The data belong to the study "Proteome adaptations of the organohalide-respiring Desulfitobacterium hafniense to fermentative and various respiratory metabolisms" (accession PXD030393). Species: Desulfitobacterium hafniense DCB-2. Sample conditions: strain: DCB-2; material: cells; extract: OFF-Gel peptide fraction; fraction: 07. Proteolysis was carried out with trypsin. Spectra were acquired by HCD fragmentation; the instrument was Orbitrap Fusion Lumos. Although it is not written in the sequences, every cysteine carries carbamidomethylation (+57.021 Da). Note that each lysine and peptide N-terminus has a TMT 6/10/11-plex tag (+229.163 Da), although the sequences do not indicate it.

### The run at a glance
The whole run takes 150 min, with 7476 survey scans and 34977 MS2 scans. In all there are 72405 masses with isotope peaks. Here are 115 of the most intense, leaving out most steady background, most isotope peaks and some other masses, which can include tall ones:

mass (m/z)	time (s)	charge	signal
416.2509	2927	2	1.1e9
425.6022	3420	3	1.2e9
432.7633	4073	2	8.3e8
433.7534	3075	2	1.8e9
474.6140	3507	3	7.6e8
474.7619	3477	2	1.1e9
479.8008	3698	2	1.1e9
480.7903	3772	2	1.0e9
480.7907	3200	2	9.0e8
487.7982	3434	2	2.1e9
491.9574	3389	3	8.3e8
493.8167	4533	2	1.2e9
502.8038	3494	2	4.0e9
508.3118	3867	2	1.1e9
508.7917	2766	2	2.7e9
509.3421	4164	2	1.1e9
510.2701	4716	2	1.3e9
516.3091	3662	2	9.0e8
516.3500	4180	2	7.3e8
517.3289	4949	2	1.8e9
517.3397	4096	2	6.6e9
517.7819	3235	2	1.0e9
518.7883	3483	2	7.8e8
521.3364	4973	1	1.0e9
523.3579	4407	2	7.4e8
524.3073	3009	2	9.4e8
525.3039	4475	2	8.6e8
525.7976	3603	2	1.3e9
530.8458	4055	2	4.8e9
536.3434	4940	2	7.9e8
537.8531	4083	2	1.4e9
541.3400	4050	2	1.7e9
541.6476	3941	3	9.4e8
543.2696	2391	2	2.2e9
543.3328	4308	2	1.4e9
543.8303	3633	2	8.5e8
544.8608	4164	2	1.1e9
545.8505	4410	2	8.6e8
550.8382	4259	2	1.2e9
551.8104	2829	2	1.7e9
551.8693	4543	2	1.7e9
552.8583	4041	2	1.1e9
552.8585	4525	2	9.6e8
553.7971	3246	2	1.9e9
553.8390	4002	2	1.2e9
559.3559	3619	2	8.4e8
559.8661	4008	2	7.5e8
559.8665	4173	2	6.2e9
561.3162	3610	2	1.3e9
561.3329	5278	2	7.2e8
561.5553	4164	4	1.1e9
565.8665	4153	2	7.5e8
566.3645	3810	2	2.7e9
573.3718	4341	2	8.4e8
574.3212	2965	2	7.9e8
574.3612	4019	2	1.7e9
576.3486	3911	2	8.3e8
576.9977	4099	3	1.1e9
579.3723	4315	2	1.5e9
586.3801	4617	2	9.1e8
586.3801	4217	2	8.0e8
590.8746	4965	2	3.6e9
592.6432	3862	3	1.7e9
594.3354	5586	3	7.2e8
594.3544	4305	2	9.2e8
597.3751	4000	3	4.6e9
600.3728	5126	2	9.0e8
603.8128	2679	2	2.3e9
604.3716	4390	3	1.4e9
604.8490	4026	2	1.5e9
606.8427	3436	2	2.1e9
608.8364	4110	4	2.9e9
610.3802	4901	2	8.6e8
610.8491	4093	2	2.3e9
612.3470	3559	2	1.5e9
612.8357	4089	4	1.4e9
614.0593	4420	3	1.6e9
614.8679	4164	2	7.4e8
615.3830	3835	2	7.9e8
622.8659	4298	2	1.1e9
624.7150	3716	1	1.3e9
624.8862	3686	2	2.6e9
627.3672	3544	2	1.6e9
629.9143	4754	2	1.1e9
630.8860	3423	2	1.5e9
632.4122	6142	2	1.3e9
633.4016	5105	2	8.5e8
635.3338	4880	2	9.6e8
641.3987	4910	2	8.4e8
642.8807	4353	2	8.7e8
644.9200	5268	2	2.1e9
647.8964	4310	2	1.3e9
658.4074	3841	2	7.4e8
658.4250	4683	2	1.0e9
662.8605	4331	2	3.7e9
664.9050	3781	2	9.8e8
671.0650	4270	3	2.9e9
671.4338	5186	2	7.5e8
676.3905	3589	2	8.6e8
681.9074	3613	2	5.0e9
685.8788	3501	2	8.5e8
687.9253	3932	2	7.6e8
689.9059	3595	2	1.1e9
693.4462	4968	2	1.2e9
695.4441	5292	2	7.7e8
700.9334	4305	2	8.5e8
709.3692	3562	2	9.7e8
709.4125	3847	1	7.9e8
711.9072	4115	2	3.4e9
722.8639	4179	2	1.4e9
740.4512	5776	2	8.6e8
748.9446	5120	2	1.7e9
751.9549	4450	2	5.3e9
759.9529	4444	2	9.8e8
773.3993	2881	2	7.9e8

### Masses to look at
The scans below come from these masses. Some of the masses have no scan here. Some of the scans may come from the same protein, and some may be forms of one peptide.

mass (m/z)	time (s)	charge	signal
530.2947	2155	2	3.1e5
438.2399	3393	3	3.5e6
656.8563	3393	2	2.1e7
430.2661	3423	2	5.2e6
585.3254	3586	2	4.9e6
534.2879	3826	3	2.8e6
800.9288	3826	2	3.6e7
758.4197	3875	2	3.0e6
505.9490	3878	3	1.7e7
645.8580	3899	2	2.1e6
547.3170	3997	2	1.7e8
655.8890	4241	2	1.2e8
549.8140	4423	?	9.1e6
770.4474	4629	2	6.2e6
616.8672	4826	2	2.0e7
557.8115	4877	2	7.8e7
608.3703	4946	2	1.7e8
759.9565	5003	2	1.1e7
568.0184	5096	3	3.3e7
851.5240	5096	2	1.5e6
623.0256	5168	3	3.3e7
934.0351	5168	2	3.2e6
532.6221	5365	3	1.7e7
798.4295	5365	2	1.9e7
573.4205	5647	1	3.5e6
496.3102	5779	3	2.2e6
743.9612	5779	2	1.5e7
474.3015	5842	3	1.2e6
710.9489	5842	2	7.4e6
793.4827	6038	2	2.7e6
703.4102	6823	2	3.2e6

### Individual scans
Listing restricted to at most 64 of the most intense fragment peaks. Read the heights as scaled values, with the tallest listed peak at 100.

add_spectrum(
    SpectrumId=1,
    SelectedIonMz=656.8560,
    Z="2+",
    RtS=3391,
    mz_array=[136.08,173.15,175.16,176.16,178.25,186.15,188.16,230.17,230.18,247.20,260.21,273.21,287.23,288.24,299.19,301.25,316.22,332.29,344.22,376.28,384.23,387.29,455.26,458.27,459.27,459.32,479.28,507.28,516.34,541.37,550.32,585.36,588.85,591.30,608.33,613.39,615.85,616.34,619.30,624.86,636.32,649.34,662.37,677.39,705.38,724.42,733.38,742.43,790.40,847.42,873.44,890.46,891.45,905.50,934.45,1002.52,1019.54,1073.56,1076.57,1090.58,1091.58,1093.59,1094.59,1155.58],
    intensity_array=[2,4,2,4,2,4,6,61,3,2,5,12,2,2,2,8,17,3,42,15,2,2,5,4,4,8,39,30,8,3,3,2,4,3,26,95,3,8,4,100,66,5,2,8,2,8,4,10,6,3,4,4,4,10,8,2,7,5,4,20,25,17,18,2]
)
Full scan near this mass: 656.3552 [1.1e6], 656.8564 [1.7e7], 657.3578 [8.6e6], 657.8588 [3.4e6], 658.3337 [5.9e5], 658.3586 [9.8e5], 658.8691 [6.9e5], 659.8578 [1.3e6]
Annotated peaks: 376.28 [y_1] | 677.39 [y_4] | 344.22 [b_1] | 507.28 [b_2] | 636.32 [b_3] | 733.38 [b_4] | 790.40 [b_5] | 459.32 [y_2-64] | 516.34 [y_3-64] | 613.39 [y_4-64] | 742.43 [y_5-64] | 905.50 [y_6-64] | 619.30 [b_3-17] | 873.44 [b_6-64] | 316.22 [a_1] | 479.28 [a_2] | 608.33 [a_3] | 705.38 [a_4] | 624.86 [p-64^2+] | 136.08 [immonium Y] | 230.17 [whole tag]
Leading candidate: NYEPGM(ox)K
How sure: near certain, 99%
From: Fumarylacetoacetate (FAA) hydrolase (Dhaf_1979, B8FRA4)

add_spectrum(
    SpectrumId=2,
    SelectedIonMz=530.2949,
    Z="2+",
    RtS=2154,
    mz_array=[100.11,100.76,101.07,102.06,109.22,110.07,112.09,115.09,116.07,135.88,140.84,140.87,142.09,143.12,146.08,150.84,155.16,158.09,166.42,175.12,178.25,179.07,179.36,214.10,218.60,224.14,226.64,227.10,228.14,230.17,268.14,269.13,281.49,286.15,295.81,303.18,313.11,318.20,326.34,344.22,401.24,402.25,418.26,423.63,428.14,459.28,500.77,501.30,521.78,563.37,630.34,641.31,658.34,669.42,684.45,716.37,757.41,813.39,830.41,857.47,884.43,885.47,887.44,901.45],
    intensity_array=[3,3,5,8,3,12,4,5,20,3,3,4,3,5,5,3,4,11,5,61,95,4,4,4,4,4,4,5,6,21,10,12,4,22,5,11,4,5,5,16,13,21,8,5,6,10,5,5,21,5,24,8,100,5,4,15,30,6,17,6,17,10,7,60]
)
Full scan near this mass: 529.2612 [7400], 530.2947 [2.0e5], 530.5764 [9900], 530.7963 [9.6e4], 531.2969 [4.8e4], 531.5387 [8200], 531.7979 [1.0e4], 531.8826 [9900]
Annotated peaks: 175.12 [y_1] | 303.18 [y_2] | 402.25 [y_3] | 716.37 [y_6] | 344.22 [b_1] | 401.24 [b_2] | 658.34 [b_4] | 757.41 [b_5] | 885.47 [b_6] | 158.09 [y_1-17] | 286.15 [y_2-17] | 641.31 [b_4-17] | 501.30 [a_3] | 630.34 [a_4] | 857.47 [a_6] | 521.78 [p-17^2+] | 228.14 [VQ internal] | 101.07 [immonium Q] | 102.06 [immonium E] | 112.09 [immonium R-17] | 230.17 [whole tag]
Leading candidate: NGQEVQR
How sure: likely, 70%
From: Fumarylacetoacetate (FAA) hydrolase (Dhaf_1979, B8FRA4), if the peptide is right

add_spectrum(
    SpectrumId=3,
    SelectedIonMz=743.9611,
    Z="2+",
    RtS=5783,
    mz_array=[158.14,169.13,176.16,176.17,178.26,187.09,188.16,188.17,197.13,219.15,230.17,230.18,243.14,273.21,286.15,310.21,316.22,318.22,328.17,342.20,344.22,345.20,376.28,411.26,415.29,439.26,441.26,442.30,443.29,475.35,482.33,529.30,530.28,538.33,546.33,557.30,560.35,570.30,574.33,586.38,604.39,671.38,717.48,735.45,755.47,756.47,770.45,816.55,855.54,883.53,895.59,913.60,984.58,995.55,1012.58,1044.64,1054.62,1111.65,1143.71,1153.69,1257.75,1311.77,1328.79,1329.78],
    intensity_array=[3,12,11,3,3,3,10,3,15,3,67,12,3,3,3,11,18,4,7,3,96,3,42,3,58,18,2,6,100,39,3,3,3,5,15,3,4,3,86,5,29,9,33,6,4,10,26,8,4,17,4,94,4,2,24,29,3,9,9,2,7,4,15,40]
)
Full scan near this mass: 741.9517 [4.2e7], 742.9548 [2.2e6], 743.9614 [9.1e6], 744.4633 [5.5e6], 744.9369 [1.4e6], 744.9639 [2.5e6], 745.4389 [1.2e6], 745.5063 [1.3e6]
Annotated peaks: 376.28 [y_1] | 475.35 [y_2] | 604.39 [y_3] | 717.48 [y_4] | 816.55 [y_5] | 913.60 [y_6] | 1044.64 [y_7] | 1143.71 [y_8] | 344.22 [b_1] | 443.29 [b_2] | 574.33 [b_3] | 671.38 [b_4] | 770.45 [b_5] | 883.53 [b_6] | 1012.58 [b_7] | 1111.65 [b_8] | 586.38 [y_3-18] | 895.59 [y_6-18] | 557.30 [b_3-17] | 995.55 [b_7-17] | 316.22 [a_1] | 415.29 [a_2] | 546.33 [a_3] | 855.54 [a_6] | 984.58 [a_7] | 735.45 [p-17^2+] | 169.13 [PV-28 internal] | 197.13 [PV internal] | 243.14 [LE internal] | 310.21 [PVL internal] | 328.17 [VMP internal] | 342.20 [VLE internal] | 439.26 [PVLE internal] | 441.26 [MPVL internal] | 538.33 [PVLEV internal] | 230.17 [whole tag]
Leading candidate: NVMPVLEVK
How sure: near certain, 99%
From: Small ribosomal subunit protein uS7 (rpsG, B8G1W2)

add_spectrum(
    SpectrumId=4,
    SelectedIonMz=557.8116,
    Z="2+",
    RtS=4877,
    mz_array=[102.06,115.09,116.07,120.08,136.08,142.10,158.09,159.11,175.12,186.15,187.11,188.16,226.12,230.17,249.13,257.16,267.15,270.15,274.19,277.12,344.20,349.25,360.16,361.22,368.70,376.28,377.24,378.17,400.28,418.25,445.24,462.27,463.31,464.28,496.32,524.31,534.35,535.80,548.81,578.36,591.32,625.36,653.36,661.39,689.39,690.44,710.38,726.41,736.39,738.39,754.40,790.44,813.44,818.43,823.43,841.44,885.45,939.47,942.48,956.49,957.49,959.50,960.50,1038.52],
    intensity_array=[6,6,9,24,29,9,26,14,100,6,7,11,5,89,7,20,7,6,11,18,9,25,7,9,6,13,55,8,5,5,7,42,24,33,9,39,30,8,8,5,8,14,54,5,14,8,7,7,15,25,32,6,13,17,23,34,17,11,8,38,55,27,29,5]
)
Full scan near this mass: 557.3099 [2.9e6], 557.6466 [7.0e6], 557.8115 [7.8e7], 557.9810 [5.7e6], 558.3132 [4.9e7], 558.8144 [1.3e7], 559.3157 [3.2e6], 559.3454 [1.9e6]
Annotated peaks: 175.12 [y_1] | 274.19 [y_2] | 361.22 [y_3] | 462.27 [y_4] | 591.32 [y_5] | 738.39 [y_6] | 377.24 [b_1] | 524.31 [b_2] | 653.36 [b_3] | 754.40 [b_4] | 841.44 [b_5] | 158.09 [y_1-17] | 257.16 [y_2-17] | 344.20 [y_3-17] | 445.24 [y_4-17] | 736.39 [b_4-18] | 823.43 [b_5-18] | 349.25 [a_1] | 496.32 [a_2] | 625.36 [a_3] | 726.41 [a_4] | 813.44 [a_5] | 548.81 [p-18^2+] | 159.11 [SV-28 internal] | 187.11 [SV internal] | 249.13 [FE-28 internal] | 277.12 [FE internal] | 360.16 [FET-18 internal] | 378.17 [FET internal] | 102.06 [immonium E] | 120.08 [immonium F] | 230.17 [whole tag]
Leading candidate: FFETSVR
How sure: near certain, 99%
From: YicC family protein (Dhaf_3896, B8FSC4)

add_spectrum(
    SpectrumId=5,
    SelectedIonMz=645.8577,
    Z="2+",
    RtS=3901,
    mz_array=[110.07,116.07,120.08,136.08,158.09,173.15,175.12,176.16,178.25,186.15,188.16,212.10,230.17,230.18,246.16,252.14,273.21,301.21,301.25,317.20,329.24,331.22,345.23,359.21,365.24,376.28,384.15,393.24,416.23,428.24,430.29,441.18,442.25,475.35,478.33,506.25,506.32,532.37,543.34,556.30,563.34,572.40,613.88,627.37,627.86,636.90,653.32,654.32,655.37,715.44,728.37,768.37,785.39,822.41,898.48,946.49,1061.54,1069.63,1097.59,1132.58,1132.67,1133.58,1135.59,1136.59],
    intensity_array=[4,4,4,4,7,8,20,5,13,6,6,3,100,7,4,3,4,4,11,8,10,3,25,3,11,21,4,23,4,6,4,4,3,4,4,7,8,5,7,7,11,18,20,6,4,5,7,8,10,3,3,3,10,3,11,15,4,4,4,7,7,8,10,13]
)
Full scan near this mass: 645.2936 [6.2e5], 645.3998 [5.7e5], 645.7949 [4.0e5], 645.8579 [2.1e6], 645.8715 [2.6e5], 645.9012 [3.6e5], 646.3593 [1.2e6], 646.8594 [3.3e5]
Annotated peaks: 175.12 [y_1] | 246.16 [y_2] | 345.23 [y_3] | 728.37 [y_7] | 785.39 [y_8] | 898.48 [y_9] | 393.24 [b_1] | 506.32 [b_2] | 563.34 [b_3] | 946.49 [b_7] | 158.09 [y_1-17] | 768.37 [y_8-17] | 365.24 [a_1] | 478.33 [a_2] | 384.15 [PNGD internal] | 136.08 [immonium Y] | 230.17 [whole tag]
Leading candidate: YIGPNGDVAR
How sure: near certain, 99%
From: Fumarate reductase/succinate dehydrogenase flavoprotein domain protein (Dhaf_0232, B8G0N1)

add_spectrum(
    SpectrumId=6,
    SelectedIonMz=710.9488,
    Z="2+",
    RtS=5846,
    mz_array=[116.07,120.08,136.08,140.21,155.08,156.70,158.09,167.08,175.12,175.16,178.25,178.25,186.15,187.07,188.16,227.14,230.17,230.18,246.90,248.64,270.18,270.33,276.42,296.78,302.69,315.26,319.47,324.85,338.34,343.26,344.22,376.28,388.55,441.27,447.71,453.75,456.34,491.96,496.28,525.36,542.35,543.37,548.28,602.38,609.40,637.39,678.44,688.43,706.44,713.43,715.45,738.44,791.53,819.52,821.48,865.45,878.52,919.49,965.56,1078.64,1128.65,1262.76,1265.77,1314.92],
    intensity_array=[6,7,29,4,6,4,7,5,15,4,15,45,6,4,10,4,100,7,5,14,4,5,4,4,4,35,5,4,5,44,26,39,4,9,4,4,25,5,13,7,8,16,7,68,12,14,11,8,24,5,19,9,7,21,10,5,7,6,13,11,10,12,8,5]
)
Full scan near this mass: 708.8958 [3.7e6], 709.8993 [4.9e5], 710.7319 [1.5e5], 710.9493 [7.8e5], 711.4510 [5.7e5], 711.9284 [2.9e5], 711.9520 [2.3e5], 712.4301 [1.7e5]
Annotated peaks: 376.28 [y_1] | 602.38 [y_3] | 715.45 [y_4] | 878.52 [y_5] | 965.56 [y_6] | 1078.64 [y_7] | 343.26 [b_1] | 456.34 [b_2] | 543.37 [b_3] | 706.44 [b_4] | 819.52 [b_5] | 525.36 [b_3-18] | 688.43 [b_4-18] | 315.26 [a_1] | 678.44 [a_4] | 791.53 [a_5] | 136.08 [immonium Y] | 230.17 [whole tag]
Leading candidate: IISYLPEK
How sure: near certain, 99%
From: ABC transporter related (Dhaf_2548, B8FV66)

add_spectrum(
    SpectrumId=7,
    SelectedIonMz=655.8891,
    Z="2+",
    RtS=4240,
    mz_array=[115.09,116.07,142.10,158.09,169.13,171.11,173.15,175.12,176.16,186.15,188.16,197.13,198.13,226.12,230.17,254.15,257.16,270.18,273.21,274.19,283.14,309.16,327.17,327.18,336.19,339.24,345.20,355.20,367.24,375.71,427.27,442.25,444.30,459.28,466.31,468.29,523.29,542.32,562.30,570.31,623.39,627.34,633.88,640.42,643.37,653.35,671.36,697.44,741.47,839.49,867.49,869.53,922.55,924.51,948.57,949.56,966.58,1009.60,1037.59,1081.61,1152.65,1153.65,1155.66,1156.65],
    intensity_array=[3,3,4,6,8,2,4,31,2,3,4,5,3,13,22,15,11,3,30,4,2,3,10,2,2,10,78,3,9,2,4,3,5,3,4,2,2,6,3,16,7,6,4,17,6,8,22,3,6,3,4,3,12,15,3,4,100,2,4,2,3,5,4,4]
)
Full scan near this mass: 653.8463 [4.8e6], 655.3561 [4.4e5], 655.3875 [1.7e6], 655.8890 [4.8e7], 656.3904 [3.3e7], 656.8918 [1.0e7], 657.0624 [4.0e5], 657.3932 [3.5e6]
Annotated peaks: 175.12 [y_1] | 274.19 [y_2] | 444.30 [y_4] | 640.42 [y_6] | 741.47 [y_7] | 869.53 [y_8] | 966.58 [y_9] | 345.20 [b_1] | 442.25 [b_2] | 570.31 [b_3] | 671.36 [b_4] | 867.49 [b_6] | 924.51 [b_7] | 1037.59 [b_8] | 158.09 [y_1-17] | 257.16 [y_2-17] | 427.27 [y_4-17] | 623.39 [y_6-17] | 948.57 [y_9-18] | 949.56 [y_9-17] | 653.35 [b_4-18] | 542.32 [a_3] | 643.37 [a_4] | 839.49 [a_6] | 1009.60 [a_8] | 169.13 [PV-28 internal] | 171.11 [GI internal] | 197.13 [PV internal] | 198.13 [PQ-28 internal] | 226.12 [PQ internal] | 254.15 [PVG internal] | 270.18 [VGI internal] | 309.16 [PQT-18 internal] | 327.17 [PQT internal] | 355.20 [TPVG internal] | 367.24 [PVGI internal] | 466.31 [PVGIV internal] | 523.29 [PQTPV internal] | 230.17 [whole tag]
Leading candidate: DPQTPVGIVR
How sure: near certain, 99%
From: Precorrin-3B C17-methyltransferase (Dhaf_1300, B8G238)

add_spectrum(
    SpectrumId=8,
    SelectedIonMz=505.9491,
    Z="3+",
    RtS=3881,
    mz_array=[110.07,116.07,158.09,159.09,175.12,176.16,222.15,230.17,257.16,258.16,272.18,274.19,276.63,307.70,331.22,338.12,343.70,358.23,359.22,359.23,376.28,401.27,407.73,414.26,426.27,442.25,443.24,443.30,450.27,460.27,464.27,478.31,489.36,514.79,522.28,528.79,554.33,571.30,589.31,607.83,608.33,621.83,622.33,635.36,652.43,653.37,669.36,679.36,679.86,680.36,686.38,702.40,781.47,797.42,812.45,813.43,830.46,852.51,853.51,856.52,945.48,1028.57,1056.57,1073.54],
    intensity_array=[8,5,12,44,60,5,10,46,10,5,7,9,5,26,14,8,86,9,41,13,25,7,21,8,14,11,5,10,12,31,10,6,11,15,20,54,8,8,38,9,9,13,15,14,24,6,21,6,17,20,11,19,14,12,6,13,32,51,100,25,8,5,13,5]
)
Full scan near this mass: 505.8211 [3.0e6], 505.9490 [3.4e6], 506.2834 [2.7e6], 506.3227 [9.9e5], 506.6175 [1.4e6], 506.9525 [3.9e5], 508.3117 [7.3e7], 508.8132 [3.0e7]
Annotated peaks: 175.12 [y_1] | 274.19 [y_2] | 460.27 [y_3] | 589.31 [y_4] | 702.40 [y_5] | 830.46 [y_6] | 945.48 [y_7] | 1073.54 [y_8] | 443.30 [b_2] | 222.15 [b_2^2+] | 686.38 [b_4] | 343.70 [b_4^2+] | 407.73 [b_5^2+] | 464.27 [b_6^2+] | 1056.57 [b_7] | 528.79 [b_7^2+] | 621.83 [b_8^2+] | 158.09 [y_1-17] | 257.16 [y_2-17] | 443.24 [y_3-17] | 571.30 [y_4-18] | 812.45 [y_6-18] | 813.43 [y_6-17] | 426.27 [b_2-17] | 554.33 [b_3-17] | 669.36 [b_4-17] | 797.42 [b_5-17] | 1028.57 [a_7] | 159.09 [immonium W] | 230.17 [whole tag] | 622.33 [b_8^2+ isotope]
Leading candidate: GRQDQIEWVR
How sure: near certain, 99%
From: Precorrin-3B C17-methyltransferase (Dhaf_1300, B8G238)

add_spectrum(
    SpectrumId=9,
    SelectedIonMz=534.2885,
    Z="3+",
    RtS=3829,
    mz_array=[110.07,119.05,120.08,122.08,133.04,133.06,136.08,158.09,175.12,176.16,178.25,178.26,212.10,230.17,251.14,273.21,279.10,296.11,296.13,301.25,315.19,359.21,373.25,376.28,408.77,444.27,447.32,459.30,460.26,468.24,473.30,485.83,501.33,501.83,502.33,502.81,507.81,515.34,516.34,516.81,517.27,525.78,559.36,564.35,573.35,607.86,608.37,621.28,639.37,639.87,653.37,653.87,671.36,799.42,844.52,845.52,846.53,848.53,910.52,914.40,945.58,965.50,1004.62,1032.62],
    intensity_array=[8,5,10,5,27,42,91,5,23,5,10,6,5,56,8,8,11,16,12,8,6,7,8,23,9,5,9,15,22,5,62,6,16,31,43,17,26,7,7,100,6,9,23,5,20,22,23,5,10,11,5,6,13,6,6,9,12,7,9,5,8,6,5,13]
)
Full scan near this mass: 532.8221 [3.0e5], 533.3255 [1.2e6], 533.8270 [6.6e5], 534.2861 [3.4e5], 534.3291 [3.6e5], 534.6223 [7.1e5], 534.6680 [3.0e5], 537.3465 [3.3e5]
Annotated peaks: 133.06 [y_1] | 296.13 [y_2] | 373.25 [b_3^2+] | 408.77 [b_4^2+] | 945.58 [b_5] | 473.30 [b_5^2+] | 1032.62 [b_6] | 516.81 [b_6^2+] | 573.35 [b_7^2+] | 653.37 [b_8^2+] | 279.10 [y_2-17] | 507.81 [b_6-18^2+] | 564.35 [b_7-18^2+] | 1004.62 [a_6] | 133.04 [immonium C(cam)] | 136.08 [immonium Y] | 230.17 [whole tag] | 653.87 [b_8^2+ isotope]
Leading candidate: KGTAESICYN
How sure: near certain, 99%
From: Small ribosomal subunit protein uS7 (rpsG, B8G1W2)

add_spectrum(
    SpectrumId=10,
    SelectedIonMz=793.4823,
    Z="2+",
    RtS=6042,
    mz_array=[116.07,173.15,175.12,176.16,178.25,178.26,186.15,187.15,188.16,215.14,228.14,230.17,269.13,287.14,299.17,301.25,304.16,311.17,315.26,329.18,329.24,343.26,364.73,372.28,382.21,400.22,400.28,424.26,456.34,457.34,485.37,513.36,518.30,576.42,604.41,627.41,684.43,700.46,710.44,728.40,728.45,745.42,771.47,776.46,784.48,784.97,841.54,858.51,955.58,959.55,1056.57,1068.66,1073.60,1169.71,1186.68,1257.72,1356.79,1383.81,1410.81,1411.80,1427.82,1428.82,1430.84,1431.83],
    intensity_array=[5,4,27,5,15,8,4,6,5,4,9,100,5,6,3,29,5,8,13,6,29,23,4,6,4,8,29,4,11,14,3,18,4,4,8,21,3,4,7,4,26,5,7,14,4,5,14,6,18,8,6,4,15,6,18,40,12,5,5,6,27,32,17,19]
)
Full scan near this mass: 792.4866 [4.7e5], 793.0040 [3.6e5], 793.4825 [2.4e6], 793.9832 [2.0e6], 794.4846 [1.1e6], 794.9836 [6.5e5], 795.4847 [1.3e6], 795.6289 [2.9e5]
Annotated peaks: 175.12 [y_1] | 304.16 [y_2] | 518.30 [y_4] | 745.42 [y_6] | 858.51 [y_7] | 959.55 [y_8] | 1073.60 [y_9] | 1186.68 [y_10] | 1257.72 [y_11] | 329.24 [b_1] | 400.28 [b_2] | 513.36 [b_3] | 627.41 [b_4] | 728.45 [b_5] | 841.54 [b_6] | 955.58 [b_7] | 1068.66 [b_8] | 1169.71 [b_9] | 287.14 [y_2-17] | 400.22 [y_3-17] | 728.40 [y_6-17] | 1056.57 [y_9-17] | 710.44 [b_5-18] | 301.25 [a_1] | 372.28 [a_2] | 485.37 [a_3] | 700.46 [a_5] | 784.48 [p-18^2+] | 784.97 [p-17^2+] | 187.15 [TI-28 internal] | 215.14 [TI internal] | 228.14 [LN internal] | 299.17 [ALN internal] | 311.17 [LNT-18 internal] | 329.18 [LNT internal] | 230.17 [whole tag]
Leading candidate: VALNTINLTLER
How sure: near certain, 99%
From: ABC transporter related (Dhaf_2548, B8FV66)

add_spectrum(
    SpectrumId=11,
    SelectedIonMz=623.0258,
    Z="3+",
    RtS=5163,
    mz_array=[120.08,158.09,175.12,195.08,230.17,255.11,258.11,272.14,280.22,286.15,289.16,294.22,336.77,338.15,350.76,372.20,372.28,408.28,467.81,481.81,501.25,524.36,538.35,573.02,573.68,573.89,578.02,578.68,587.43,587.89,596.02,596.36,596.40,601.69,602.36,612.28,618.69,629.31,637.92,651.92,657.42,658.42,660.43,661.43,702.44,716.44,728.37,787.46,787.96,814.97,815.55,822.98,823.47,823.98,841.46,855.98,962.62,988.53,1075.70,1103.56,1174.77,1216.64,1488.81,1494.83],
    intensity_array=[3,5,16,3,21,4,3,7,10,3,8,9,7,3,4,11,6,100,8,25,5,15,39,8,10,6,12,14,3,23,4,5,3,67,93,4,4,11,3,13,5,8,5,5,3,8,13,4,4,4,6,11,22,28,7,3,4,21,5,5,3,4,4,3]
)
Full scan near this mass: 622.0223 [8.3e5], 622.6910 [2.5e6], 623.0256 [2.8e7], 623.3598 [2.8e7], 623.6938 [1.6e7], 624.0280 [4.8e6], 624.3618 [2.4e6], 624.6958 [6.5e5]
Annotated peaks: 175.12 [y_1] | 289.16 [y_2] | 587.43 [b_1] | 294.22 [b_1^2+] | 350.76 [b_2^2+] | 815.55 [b_3] | 408.28 [b_3^2+] | 962.62 [b_4] | 481.81 [b_4^2+] | 1075.70 [b_5] | 538.35 [b_5^2+] | 1174.77 [b_6] | 587.89 [b_6^2+] | 651.92 [b_7^2+] | 716.44 [b_8^2+] | 158.09 [y_1-17] | 272.14 [y_2-17] | 372.20 [y_3-64] | 501.25 [y_4-64] | 629.31 [y_5-64] | 338.15 [y_5-18^2+] | 728.37 [y_6-64] | 841.46 [y_7-64] | 988.53 [y_8-64] | 1103.56 [y_9-64] | 1216.64 [y_10-64] | 601.69 [p-64^3+] | 120.08 [immonium F] | 230.17 [whole tag]
Leading candidate: KLDFLVQEM(ox)NR
How sure: near certain, 99%
From: YicC family protein (Dhaf_3896, B8FSC4)

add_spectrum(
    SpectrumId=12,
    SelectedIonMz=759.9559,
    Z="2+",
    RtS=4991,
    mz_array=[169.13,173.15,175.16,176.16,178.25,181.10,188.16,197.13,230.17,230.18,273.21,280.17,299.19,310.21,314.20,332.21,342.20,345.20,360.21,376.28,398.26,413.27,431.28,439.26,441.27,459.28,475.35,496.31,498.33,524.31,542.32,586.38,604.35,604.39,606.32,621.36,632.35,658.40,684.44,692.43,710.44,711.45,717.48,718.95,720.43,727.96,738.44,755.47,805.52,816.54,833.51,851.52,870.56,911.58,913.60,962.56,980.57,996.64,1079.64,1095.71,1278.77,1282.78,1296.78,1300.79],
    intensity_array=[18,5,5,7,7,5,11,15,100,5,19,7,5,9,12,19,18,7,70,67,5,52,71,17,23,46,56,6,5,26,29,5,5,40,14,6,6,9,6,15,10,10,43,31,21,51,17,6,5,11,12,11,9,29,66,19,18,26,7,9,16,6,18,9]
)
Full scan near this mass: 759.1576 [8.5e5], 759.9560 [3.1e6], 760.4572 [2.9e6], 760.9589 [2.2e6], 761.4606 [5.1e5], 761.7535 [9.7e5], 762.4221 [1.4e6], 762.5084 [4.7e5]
Relative to scan 3, the neutral mass is about 31.99 Da heavier. Shared peaks include scan 3's y_1, y_2, y_3, y_4, y_5 and y_6. Shifted by that mass: scan 3's b_3 to 606.32.
Annotated peaks: 376.28 [y_1] | 475.35 [y_2] | 604.39 [y_3] | 717.48 [y_4] | 816.54 [y_5] | 913.60 [y_6] | 606.32 [b_3] | 586.38 [y_3-18] | 310.21 [PVL internal] | 439.26 [PVLE internal] | 230.17 [whole tag]
Leading candidate: NVM(diox)PVLEVK
How sure: very likely, 90%
From: Small ribosomal subunit protein uS7 (rpsG, B8G1W2)

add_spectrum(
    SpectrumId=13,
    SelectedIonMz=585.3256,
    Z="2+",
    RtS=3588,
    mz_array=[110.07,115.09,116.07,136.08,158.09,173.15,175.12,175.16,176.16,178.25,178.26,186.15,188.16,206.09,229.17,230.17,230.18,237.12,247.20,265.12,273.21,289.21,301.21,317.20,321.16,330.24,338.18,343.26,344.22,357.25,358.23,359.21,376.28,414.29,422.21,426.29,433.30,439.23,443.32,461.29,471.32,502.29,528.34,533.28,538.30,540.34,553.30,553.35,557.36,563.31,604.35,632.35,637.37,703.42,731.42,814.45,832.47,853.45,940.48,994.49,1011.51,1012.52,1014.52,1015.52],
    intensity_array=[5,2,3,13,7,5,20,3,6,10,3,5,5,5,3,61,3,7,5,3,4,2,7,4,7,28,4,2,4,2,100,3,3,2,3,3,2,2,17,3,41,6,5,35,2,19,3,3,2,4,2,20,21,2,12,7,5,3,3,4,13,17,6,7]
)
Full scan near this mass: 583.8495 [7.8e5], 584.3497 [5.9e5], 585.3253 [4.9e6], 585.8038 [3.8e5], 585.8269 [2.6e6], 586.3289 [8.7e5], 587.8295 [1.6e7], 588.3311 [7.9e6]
Annotated peaks: 175.12 [y_1] | 338.18 [y_2] | 439.23 [y_3] | 538.30 [y_4] | 637.37 [y_5] | 853.45 [y_7] | 317.20 [b_1] | 533.28 [b_3] | 632.35 [b_4] | 731.42 [b_5] | 832.47 [b_6] | 158.09 [y_1-17] | 321.16 [y_2-17] | 422.21 [y_3-17] | 814.45 [b_6-18] | 289.21 [a_1] | 604.35 [a_4] | 703.42 [a_5] | 136.08 [immonium Y] | 230.17 [whole tag]
Leading candidate: STDVVTYR
How sure: near certain, 99%
From: Mini-ribonuclease 3 (mrnC, Q250Q5)

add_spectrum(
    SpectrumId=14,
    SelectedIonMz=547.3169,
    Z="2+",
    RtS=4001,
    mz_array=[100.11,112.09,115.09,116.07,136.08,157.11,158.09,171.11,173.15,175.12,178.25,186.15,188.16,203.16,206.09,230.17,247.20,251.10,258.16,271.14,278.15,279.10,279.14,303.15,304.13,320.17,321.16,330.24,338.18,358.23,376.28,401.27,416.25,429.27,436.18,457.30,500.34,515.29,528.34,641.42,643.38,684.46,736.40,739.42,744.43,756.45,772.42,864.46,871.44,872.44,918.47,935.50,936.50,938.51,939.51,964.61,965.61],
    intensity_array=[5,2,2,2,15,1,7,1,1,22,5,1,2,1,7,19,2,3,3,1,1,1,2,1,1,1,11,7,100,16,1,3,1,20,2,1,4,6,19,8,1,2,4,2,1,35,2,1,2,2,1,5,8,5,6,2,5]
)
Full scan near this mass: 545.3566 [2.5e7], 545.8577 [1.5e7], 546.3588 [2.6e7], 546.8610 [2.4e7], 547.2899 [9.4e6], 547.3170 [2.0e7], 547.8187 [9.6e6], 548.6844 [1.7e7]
Annotated peaks: 175.12 [y_1] | 338.18 [y_2] | 736.40 [y_6] | 358.23 [b_1] | 429.27 [b_2] | 528.34 [b_3] | 641.42 [b_4] | 756.45 [b_5] | 157.11 [y_1-18] | 158.09 [y_1-17] | 320.17 [y_2-18] | 321.16 [y_2-17] | 436.18 [y_3-17] | 739.42 [b_5-17] | 330.24 [a_1] | 401.27 [a_2] | 500.34 [a_3] | 171.11 [AV internal] | 251.10 [DY-28 internal] | 279.10 [DY internal] | 112.09 [immonium R-17] | 136.08 [immonium Y] | 230.17 [whole tag]
Leading candidate: QAVLDYR
How sure: near certain, 99%
From: Precorrin-3B C17-methyltransferase (Dhaf_1300, B8G238)

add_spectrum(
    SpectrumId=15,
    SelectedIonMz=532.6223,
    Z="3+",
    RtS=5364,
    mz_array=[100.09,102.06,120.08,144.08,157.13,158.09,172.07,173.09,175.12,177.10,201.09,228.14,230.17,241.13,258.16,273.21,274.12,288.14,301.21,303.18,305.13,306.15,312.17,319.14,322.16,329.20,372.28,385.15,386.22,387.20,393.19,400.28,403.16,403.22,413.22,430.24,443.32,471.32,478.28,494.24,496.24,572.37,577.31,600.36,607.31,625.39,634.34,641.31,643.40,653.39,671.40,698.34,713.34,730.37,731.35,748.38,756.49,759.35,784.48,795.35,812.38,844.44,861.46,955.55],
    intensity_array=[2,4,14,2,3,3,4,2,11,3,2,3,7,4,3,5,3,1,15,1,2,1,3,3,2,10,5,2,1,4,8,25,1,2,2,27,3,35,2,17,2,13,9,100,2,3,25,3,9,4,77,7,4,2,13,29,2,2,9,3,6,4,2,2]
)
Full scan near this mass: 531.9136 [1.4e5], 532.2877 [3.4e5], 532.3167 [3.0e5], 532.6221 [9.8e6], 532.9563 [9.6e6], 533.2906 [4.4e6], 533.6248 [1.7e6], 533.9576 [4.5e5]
Annotated peaks: 175.12 [y_1] | 322.16 [y_2] | 393.19 [y_3] | 494.24 [y_4] | 641.31 [y_5] | 698.34 [y_6] | 812.38 [y_7] | 301.21 [b_1] | 400.28 [b_2] | 471.32 [b_3] | 600.36 [b_4] | 671.40 [b_5] | 784.48 [b_6] | 955.55 [b_8] | 158.09 [y_1-17] | 258.16 [y_2-64] | 305.13 [y_2-17] | 329.20 [y_3-64] | 430.24 [y_4-64] | 577.31 [y_5-64] | 634.34 [y_6-64] | 748.38 [y_7-64] | 795.35 [y_7-17] | 861.46 [y_8-64] | 653.39 [b_5-18] | 273.21 [a_1] | 372.28 [a_2] | 443.32 [a_3] | 572.37 [a_4] | 643.40 [a_5] | 756.49 [a_6] | 144.08 [NG-28 internal] | 172.07 [NG internal] | 173.09 [TA internal] | 201.09 [AE internal] | 228.14 [LN internal] | 288.14 [GFT-18 internal] | 306.15 [GFT internal] | 319.14 [NGF internal] | 102.06 [immonium E] | 120.08 [immonium F] | 230.17 [whole tag]
Leading candidate: AVAEALNGFTAM(ox)R
How sure: near certain, 99%
From: YicC family protein (Dhaf_3896, B8FSC4)

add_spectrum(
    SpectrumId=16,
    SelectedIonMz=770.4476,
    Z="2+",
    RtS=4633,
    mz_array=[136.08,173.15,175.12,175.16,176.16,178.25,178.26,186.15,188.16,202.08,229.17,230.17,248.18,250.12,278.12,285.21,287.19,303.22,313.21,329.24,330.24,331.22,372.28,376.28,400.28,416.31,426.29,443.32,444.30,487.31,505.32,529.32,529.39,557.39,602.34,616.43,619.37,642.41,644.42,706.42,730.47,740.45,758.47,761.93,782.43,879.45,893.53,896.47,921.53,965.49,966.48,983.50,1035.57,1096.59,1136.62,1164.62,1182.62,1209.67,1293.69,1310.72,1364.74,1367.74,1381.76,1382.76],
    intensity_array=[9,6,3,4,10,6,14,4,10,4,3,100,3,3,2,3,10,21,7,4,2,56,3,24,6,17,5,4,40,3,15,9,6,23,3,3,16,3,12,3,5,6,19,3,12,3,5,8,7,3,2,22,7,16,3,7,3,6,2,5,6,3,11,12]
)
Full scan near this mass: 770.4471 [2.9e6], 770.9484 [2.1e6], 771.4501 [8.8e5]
Annotated peaks: 376.28 [y_1] | 505.32 [y_2] | 619.37 [y_3] | 782.43 [y_4] | 896.47 [y_5] | 983.50 [y_6] | 1096.59 [y_7] | 1209.67 [y_8] | 331.22 [b_1] | 444.30 [b_2] | 557.39 [b_3] | 644.42 [b_4] | 758.47 [b_5] | 921.53 [b_6] | 1035.57 [b_7] | 1164.62 [b_8] | 487.31 [y_2-18] | 602.34 [y_3-17] | 879.45 [y_5-17] | 965.49 [y_6-18] | 966.48 [y_6-17] | 426.29 [b_2-18] | 740.45 [b_5-18] | 303.22 [a_1] | 416.31 [a_2] | 529.39 [a_3] | 616.43 [a_4] | 730.47 [a_5] | 893.53 [a_6] | 1136.62 [a_8] | 761.93 [p-17^2+] | 202.08 [SN internal] | 250.12 [NY-28 internal] | 278.12 [NY internal] | 136.08 [immonium Y] | 230.17 [whole tag]
Leading candidate: TILSNYNEK
How sure: near certain, 99%
From: ABC transporter related (Dhaf_2548, B8FV66)

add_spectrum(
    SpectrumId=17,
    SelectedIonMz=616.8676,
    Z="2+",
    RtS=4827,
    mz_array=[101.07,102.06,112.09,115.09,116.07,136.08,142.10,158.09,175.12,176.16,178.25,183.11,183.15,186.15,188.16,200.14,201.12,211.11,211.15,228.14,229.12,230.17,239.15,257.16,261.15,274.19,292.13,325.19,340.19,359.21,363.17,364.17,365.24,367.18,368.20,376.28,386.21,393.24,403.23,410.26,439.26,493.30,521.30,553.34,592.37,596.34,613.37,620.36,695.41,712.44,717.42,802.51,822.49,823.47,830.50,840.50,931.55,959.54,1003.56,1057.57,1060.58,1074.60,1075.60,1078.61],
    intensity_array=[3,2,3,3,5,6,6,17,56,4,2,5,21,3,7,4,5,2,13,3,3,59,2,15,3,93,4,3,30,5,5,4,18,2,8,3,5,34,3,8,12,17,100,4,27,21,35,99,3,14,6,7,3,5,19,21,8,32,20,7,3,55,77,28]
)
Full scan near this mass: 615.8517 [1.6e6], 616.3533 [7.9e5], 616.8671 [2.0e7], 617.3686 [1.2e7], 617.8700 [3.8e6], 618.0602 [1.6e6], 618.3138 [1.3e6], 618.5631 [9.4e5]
Annotated peaks: 175.12 [y_1] | 274.19 [y_2] | 403.23 [y_3] | 613.37 [y_5] | 712.44 [y_6] | 840.50 [y_7] | 393.24 [b_1] | 521.30 [b_2] | 620.36 [b_3] | 717.42 [b_4] | 830.50 [b_5] | 959.54 [b_6] | 158.09 [y_1-17] | 257.16 [y_2-17] | 386.21 [y_3-17] | 596.34 [y_5-17] | 695.41 [y_6-17] | 822.49 [y_7-18] | 823.47 [y_7-17] | 365.24 [a_1] | 493.30 [a_2] | 592.37 [a_3] | 802.51 [a_5] | 931.55 [a_6] | 183.15 [PI-28 internal] | 200.14 [QV-28 internal] | 201.12 [EV-28 internal] | 211.11 [EV-18 internal] | 211.15 [PI internal] | 228.14 [QV internal] | 229.12 [EV internal] | 325.19 [QVP internal] | 340.19 [PIE internal] | 439.26 [VPIE internal] | 101.07 [immonium Q] | 102.06 [immonium E] | 112.09 [immonium R-17] | 136.08 [immonium Y] | 230.17 [whole tag]
Leading candidate: YQVPIEVR
How sure: near certain, 99%
From: Small ribosomal subunit protein uS7 (rpsG, B8G1W2)

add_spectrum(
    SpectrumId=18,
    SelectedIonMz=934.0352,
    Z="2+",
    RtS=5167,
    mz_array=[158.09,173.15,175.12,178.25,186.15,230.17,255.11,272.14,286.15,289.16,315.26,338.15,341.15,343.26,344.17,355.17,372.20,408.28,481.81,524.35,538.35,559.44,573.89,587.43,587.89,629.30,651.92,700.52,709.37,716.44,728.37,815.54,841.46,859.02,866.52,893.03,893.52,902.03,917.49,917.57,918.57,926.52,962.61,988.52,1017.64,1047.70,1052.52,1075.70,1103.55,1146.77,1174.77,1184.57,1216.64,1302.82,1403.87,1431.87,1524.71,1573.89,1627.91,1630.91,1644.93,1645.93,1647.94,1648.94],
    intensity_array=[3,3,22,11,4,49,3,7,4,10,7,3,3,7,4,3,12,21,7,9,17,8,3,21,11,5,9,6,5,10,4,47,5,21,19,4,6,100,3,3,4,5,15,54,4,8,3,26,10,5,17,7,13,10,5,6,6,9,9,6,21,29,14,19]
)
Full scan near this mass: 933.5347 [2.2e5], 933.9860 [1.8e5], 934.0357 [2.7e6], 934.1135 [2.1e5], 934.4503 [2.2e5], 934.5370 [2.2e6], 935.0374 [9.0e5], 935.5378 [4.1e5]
Same neutral mass as scan 11, at another charge and at about the same time. The peaks in common include that scan's b_5, b_5^2+, b_6, b_6^2+, b_7^2+, b_8^2+, y_1 and y_2.
Annotated peaks: 175.12 [y_1] | 289.16 [y_2] | 1052.52 [y_8] | 587.43 [b_1] | 700.52 [b_2] | 815.54 [b_3] | 962.61 [b_4] | 1075.70 [b_5] | 538.35 [b_5^2+] | 1174.77 [b_6] | 587.89 [b_6^2+] | 1302.82 [b_7] | 651.92 [b_7^2+] | 1431.87 [b_8] | 716.44 [b_8^2+] | 158.09 [y_1-17] | 272.14 [y_2-17] | 372.20 [y_3-64] | 629.30 [y_5-64] | 338.15 [y_5-18^2+] | 728.37 [y_6-64] | 841.46 [y_7-64] | 988.52 [y_8-64] | 1103.55 [y_9-64] | 1216.64 [y_10-64] | 559.44 [a_1] | 1047.70 [a_5] | 1146.77 [a_6] | 1403.87 [a_8] | 902.03 [p-64^2+] | 230.17 [whole tag]
Leading candidate: KLDFLVQEM(ox)NR
How sure: near certain, 99%
From: YicC family protein (Dhaf_3896, B8FSC4)

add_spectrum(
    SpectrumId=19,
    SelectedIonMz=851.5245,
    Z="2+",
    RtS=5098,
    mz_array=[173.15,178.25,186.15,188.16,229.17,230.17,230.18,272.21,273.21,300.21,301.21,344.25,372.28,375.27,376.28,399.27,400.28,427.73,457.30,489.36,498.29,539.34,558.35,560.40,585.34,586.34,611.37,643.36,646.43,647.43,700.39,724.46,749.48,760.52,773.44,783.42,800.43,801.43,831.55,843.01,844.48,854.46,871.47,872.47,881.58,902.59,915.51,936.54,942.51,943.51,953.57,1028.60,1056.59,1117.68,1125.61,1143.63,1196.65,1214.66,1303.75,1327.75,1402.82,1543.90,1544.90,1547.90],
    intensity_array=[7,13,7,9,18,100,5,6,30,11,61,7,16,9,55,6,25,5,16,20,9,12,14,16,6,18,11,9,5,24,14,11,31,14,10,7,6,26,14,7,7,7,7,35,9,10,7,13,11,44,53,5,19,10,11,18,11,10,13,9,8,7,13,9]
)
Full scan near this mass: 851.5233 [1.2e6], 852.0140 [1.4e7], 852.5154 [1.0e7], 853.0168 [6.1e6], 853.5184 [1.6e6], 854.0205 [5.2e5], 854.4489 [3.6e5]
Annotated peaks: 376.28 [y_1] | 539.34 [y_2] | 749.48 [y_4] | 953.57 [b_6] | 498.29 [b_2-17] | 611.37 [b_3-17] | 724.46 [b_4-17] | 936.54 [b_6-17] | 843.01 [p-17^2+] | 230.17 [whole tag]
Leading candidate: REILPDPIYK
How sure: very likely, 90%
From: Small ribosomal subunit protein uS7 (rpsG, B8G1W2)
Probable co-eluting peptide: AVGEGGTAALSAIK [z=2] - 400.28 [b_2] | 457.30 [b_3] | 489.36 [y_2] | 560.40 [y_3] | 586.34 [b_4] | 643.36 [b_5] | 647.43 [y_4] | 700.39 [b_6] | 760.52 [y_5] | 801.43 [b_7] | 831.55 [y_6] | 872.47 [b_8] | 902.59 [y_7] | 943.51 [b_9] | 1056.59 [b_10] | 1117.68 [y_10] | 1143.63 [b_11] | 1214.66 [b_12] | 1303.75 [y_12] | 1327.75 [b_13] | 1402.82 [y_13]

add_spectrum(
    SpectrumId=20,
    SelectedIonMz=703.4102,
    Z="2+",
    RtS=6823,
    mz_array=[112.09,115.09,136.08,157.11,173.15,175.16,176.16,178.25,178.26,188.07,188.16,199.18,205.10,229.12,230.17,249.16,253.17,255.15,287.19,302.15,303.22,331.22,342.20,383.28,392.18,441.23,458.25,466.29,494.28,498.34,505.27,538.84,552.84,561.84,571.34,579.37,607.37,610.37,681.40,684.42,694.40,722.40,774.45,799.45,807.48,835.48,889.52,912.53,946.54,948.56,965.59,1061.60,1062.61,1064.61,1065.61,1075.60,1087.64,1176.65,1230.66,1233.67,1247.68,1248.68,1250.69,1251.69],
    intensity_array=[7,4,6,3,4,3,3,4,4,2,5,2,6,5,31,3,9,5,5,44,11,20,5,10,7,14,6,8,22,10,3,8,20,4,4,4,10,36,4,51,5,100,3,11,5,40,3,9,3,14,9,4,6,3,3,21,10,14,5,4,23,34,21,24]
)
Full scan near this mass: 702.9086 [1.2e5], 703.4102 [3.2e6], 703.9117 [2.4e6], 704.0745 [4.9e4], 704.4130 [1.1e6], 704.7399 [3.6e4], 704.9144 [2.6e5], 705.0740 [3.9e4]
Annotated peaks: 205.10 [y_1] | 302.15 [y_2] | 458.25 [y_3] | 571.34 [y_4] | 684.42 [y_5] | 799.45 [y_6] | 912.53 [y_7] | 1075.60 [y_8] | 331.22 [b_1] | 494.28 [b_2] | 607.37 [b_3] | 722.40 [b_4] | 835.48 [b_5] | 948.56 [b_6] | 552.84 [b_7^2+] | 441.23 [y_3-17] | 1087.64 [b_7-17] | 303.22 [a_1] | 466.29 [a_2] | 579.37 [a_3] | 807.48 [a_5] | 694.40 [p-18^2+] | 229.12 [ID internal] | 342.20 [IDL internal] | 383.28 [LIR internal] | 392.18 [YID internal] | 505.27 [YIDL internal] | 112.09 [immonium R-17] | 136.08 [immonium Y] | 230.17 [whole tag]
Leading candidate: TYIDLIRPW
How sure: near certain, 99%
From: Precorrin-3B C17-methyltransferase (Dhaf_1300, B8G238)

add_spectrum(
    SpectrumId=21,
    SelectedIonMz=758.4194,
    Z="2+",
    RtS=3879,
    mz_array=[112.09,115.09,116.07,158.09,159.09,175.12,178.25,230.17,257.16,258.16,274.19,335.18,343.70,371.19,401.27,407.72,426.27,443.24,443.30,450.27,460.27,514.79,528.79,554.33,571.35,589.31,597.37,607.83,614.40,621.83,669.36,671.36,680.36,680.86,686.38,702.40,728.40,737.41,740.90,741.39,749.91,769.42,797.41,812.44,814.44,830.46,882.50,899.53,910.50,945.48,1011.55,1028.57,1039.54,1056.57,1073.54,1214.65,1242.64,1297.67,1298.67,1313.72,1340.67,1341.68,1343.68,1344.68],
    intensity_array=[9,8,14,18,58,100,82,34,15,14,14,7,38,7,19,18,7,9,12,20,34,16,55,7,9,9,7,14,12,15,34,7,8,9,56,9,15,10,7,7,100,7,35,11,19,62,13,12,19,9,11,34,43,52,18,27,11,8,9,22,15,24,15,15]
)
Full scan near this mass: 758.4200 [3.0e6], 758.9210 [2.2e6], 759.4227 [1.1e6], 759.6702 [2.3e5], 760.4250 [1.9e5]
Same neutral mass as scan 8, at another charge and at about the same time. The peaks in common include that scan's y_1, y_2, y_3, y_4, y_5, y_6, y_7 and y_8.
Annotated peaks: 175.12 [y_1] | 274.19 [y_2] | 460.27 [y_3] | 589.31 [y_4] | 702.40 [y_5] | 830.46 [y_6] | 945.48 [y_7] | 1073.54 [y_8] | 443.30 [b_2] | 571.35 [b_3] | 686.38 [b_4] | 814.44 [b_5] | 407.72 [b_5^2+] | 1056.57 [b_7] | 528.79 [b_7^2+] | 1242.64 [b_8] | 621.83 [b_8^2+] | 671.36 [b_9^2+] | 158.09 [y_1-17] | 257.16 [y_2-17] | 443.24 [y_3-17] | 812.44 [y_6-18] | 426.27 [b_2-17] | 554.33 [b_3-17] | 669.36 [b_4-17] | 797.41 [b_5-17] | 910.50 [b_6-17] | 1039.54 [b_7-17] | 1028.57 [a_7] | 1214.65 [a_8] | 749.91 [p-17^2+] | 371.19 [QIE internal] | 112.09 [immonium R-17] | 159.09 [immonium W] | 230.17 [whole tag]
Leading candidate: GRQDQIEWVR
How sure: near certain, 99%
From: Precorrin-3B C17-methyltransferase (Dhaf_1300, B8G238)

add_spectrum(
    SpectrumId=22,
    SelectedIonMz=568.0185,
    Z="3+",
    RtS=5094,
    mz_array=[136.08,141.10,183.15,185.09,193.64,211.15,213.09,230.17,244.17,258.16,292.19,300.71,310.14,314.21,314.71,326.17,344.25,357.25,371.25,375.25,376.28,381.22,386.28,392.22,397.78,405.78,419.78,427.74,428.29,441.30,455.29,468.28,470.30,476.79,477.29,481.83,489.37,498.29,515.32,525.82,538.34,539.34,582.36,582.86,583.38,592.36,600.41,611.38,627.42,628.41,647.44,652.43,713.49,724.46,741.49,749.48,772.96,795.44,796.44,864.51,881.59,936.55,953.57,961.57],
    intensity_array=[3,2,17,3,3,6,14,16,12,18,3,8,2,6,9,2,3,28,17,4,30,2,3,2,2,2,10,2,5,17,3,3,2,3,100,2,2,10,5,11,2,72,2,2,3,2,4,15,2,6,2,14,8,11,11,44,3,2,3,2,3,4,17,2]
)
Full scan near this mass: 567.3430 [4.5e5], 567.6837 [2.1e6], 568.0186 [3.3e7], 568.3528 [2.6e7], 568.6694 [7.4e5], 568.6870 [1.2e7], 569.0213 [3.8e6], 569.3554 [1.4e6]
Same neutral mass as scan 19, at another charge and at about the same time. The peaks in common include scan 19's b_6, y_1, y_2 and y_4.
Annotated peaks: 376.28 [y_1] | 539.34 [y_2] | 652.43 [y_3] | 749.48 [y_4] | 375.25 [y_4^2+] | 864.51 [y_5] | 961.57 [y_6] | 386.28 [b_1] | 193.64 [b_1^2+] | 515.32 [b_2] | 258.16 [b_2^2+] | 628.41 [b_3] | 314.71 [b_3^2+] | 741.49 [b_4] | 371.25 [b_4^2+] | 419.78 [b_5^2+] | 953.57 [b_6] | 477.29 [b_6^2+] | 525.82 [b_7^2+] | 582.36 [b_8^2+] | 498.29 [b_2-17] | 611.38 [b_3-17] | 724.46 [b_4-17] | 936.55 [b_6-17] | 468.28 [b_6-18^2+] | 600.41 [a_3] | 713.49 [a_4] | 183.15 [LP-28 internal] | 185.09 [PD-28 internal] | 211.15 [LP internal] | 213.09 [PD internal] | 310.14 [PDP internal] | 326.17 [LPD internal] | 136.08 [immonium Y] | 230.17 [whole tag] | 582.86 [b_8^2+ isotope]
Leading candidate: REILPDPIYK
How sure: near certain, 99%
From: Small ribosomal subunit protein uS7 (rpsG, B8G1W2)

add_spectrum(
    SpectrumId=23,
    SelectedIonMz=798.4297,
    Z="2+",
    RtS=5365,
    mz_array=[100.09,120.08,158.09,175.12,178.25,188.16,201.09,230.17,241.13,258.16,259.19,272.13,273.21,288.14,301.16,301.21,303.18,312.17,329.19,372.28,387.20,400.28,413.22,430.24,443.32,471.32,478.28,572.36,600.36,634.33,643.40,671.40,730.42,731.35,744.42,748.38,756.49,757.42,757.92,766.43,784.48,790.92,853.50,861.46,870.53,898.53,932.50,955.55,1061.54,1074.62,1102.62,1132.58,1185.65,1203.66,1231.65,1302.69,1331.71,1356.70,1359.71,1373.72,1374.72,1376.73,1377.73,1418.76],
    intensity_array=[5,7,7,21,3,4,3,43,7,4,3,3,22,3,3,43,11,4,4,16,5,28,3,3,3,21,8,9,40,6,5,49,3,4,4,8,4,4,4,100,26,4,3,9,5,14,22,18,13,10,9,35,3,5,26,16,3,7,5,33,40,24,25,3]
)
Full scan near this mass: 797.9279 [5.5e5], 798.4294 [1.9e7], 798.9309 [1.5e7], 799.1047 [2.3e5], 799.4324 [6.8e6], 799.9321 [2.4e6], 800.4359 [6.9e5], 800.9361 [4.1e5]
Same neutral mass as scan 15, in a different charge state and at about the same time. Shared peaks include that scan's b_1, b_2, b_3, b_4, b_5, b_6, b_8 and y_1.
Annotated peaks: 175.12 [y_1] | 301.21 [b_1] | 400.28 [b_2] | 471.32 [b_3] | 600.36 [b_4] | 671.40 [b_5] | 784.48 [b_6] | 898.53 [b_7] | 955.55 [b_8] | 1102.62 [b_9] | 1203.66 [b_10] | 158.09 [y_1-17] | 258.16 [y_2-64] | 329.19 [y_3-64] | 430.24 [y_4-64] | 634.33 [y_6-64] | 748.38 [y_7-64] | 861.46 [y_8-64] | 932.50 [y_9-64] | 1061.54 [y_10-64] | 1132.58 [y_11-64] | 1231.65 [y_12-64] | 1185.65 [b_10-18] | 273.21 [a_1] | 372.28 [a_2] | 443.32 [a_3] | 572.36 [a_4] | 643.40 [a_5] | 756.49 [a_6] | 870.53 [a_7] | 1074.62 [a_9] | 766.43 [p-64^2+] | 272.13 [AEA internal] | 120.08 [immonium F] | 230.17 [whole tag]
Leading candidate: AVAEALNGFTAM(ox)R
How sure: near certain, 99%
From: YicC family protein (Dhaf_3896, B8FSC4)

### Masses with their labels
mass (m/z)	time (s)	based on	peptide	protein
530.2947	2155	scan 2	NGQEVQR (uncertain)	Fumarylacetoacetate (FAA) hydrolase (B8FRA4), if the peptide is right
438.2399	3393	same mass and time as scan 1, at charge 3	NYEPGM(ox)K	Fumarylacetoacetate (FAA) hydrolase (B8FRA4)
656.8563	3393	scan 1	NYEPGM(ox)K	Fumarylacetoacetate (FAA) hydrolase (B8FRA4)
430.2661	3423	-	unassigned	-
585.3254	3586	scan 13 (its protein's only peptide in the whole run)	STDVVTYR	mrnC (rests on one peptide)
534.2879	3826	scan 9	KGTAESICYN	rpsG
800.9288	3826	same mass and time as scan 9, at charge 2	KGTAESICYN	rpsG
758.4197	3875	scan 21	GRQDQIEWVR	Precorrin-3B C17-methyltransferase (B8G238)
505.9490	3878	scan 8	GRQDQIEWVR	Precorrin-3B C17-methyltransferase (B8G238)
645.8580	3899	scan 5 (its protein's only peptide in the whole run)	YIGPNGDVAR	Fumarate reductase/succinate dehydrogenase flavoprotein domain protein (B8G0N1) (rests on one peptide)
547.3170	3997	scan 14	QAVLDYR	Precorrin-3B C17-methyltransferase (B8G238)
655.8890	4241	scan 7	DPQTPVGIVR	Precorrin-3B C17-methyltransferase (B8G238)
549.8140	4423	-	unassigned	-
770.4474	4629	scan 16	TILSNYNEK	ABC transporter related (B8FV66)
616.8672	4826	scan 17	YQVPIEVR	rpsG
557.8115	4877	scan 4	FFETSVR	YicC family protein (B8FSC4)
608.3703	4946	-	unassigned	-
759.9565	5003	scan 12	NVM(diox)PVLEVK	rpsG
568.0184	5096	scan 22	REILPDPIYK	rpsG
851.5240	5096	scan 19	REILPDPIYK	rpsG
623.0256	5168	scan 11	KLDFLVQEM(ox)NR	YicC family protein (B8FSC4)
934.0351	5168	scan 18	KLDFLVQEM(ox)NR	YicC family protein (B8FSC4)
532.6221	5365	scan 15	AVAEALNGFTAM(ox)R	YicC family protein (B8FSC4)
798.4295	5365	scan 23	AVAEALNGFTAM(ox)R	YicC family protein (B8FSC4)
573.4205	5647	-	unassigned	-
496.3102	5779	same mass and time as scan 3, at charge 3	NVMPVLEVK	rpsG
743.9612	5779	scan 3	NVMPVLEVK	rpsG
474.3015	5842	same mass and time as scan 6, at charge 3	IISYLPEK	ABC transporter related (B8FV66)
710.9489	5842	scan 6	IISYLPEK	ABC transporter related (B8FV66)
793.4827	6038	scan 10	VALNTINLTLER	ABC transporter related (B8FV66)
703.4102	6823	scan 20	TYIDLIRPW	Precorrin-3B C17-methyltransferase (B8G238)

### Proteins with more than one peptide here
- Scans 3, 9, 12, 17, 19 and 22: 4 peptides of Small ribosomal subunit protein uS7 (rpsG, B8G1W2). These scans cover residues 10-19, 36-45, 68-76 and 85-92 of its 156 residues.
- Scans 4, 11, 15, 18 and 23: 3 peptides of YicC family protein (Dhaf_3896, B8FSC4). These scans cover residues 27-33, 132-144 and 243-253 of its 289 residues.
- Scans 6, 10 and 16: 3 peptides of ABC transporter related (Dhaf_2548, B8FV66). These scans cover residues 18-29, 75-82 and 169-177 of its 232 residues.
- Scans 7, 8, 14, 20 and 21: 4 peptides of Precorrin-3B C17-methyltransferase (Dhaf_1300, B8G238). These scans cover residues 45-53 and 177-203 of its 253 residues.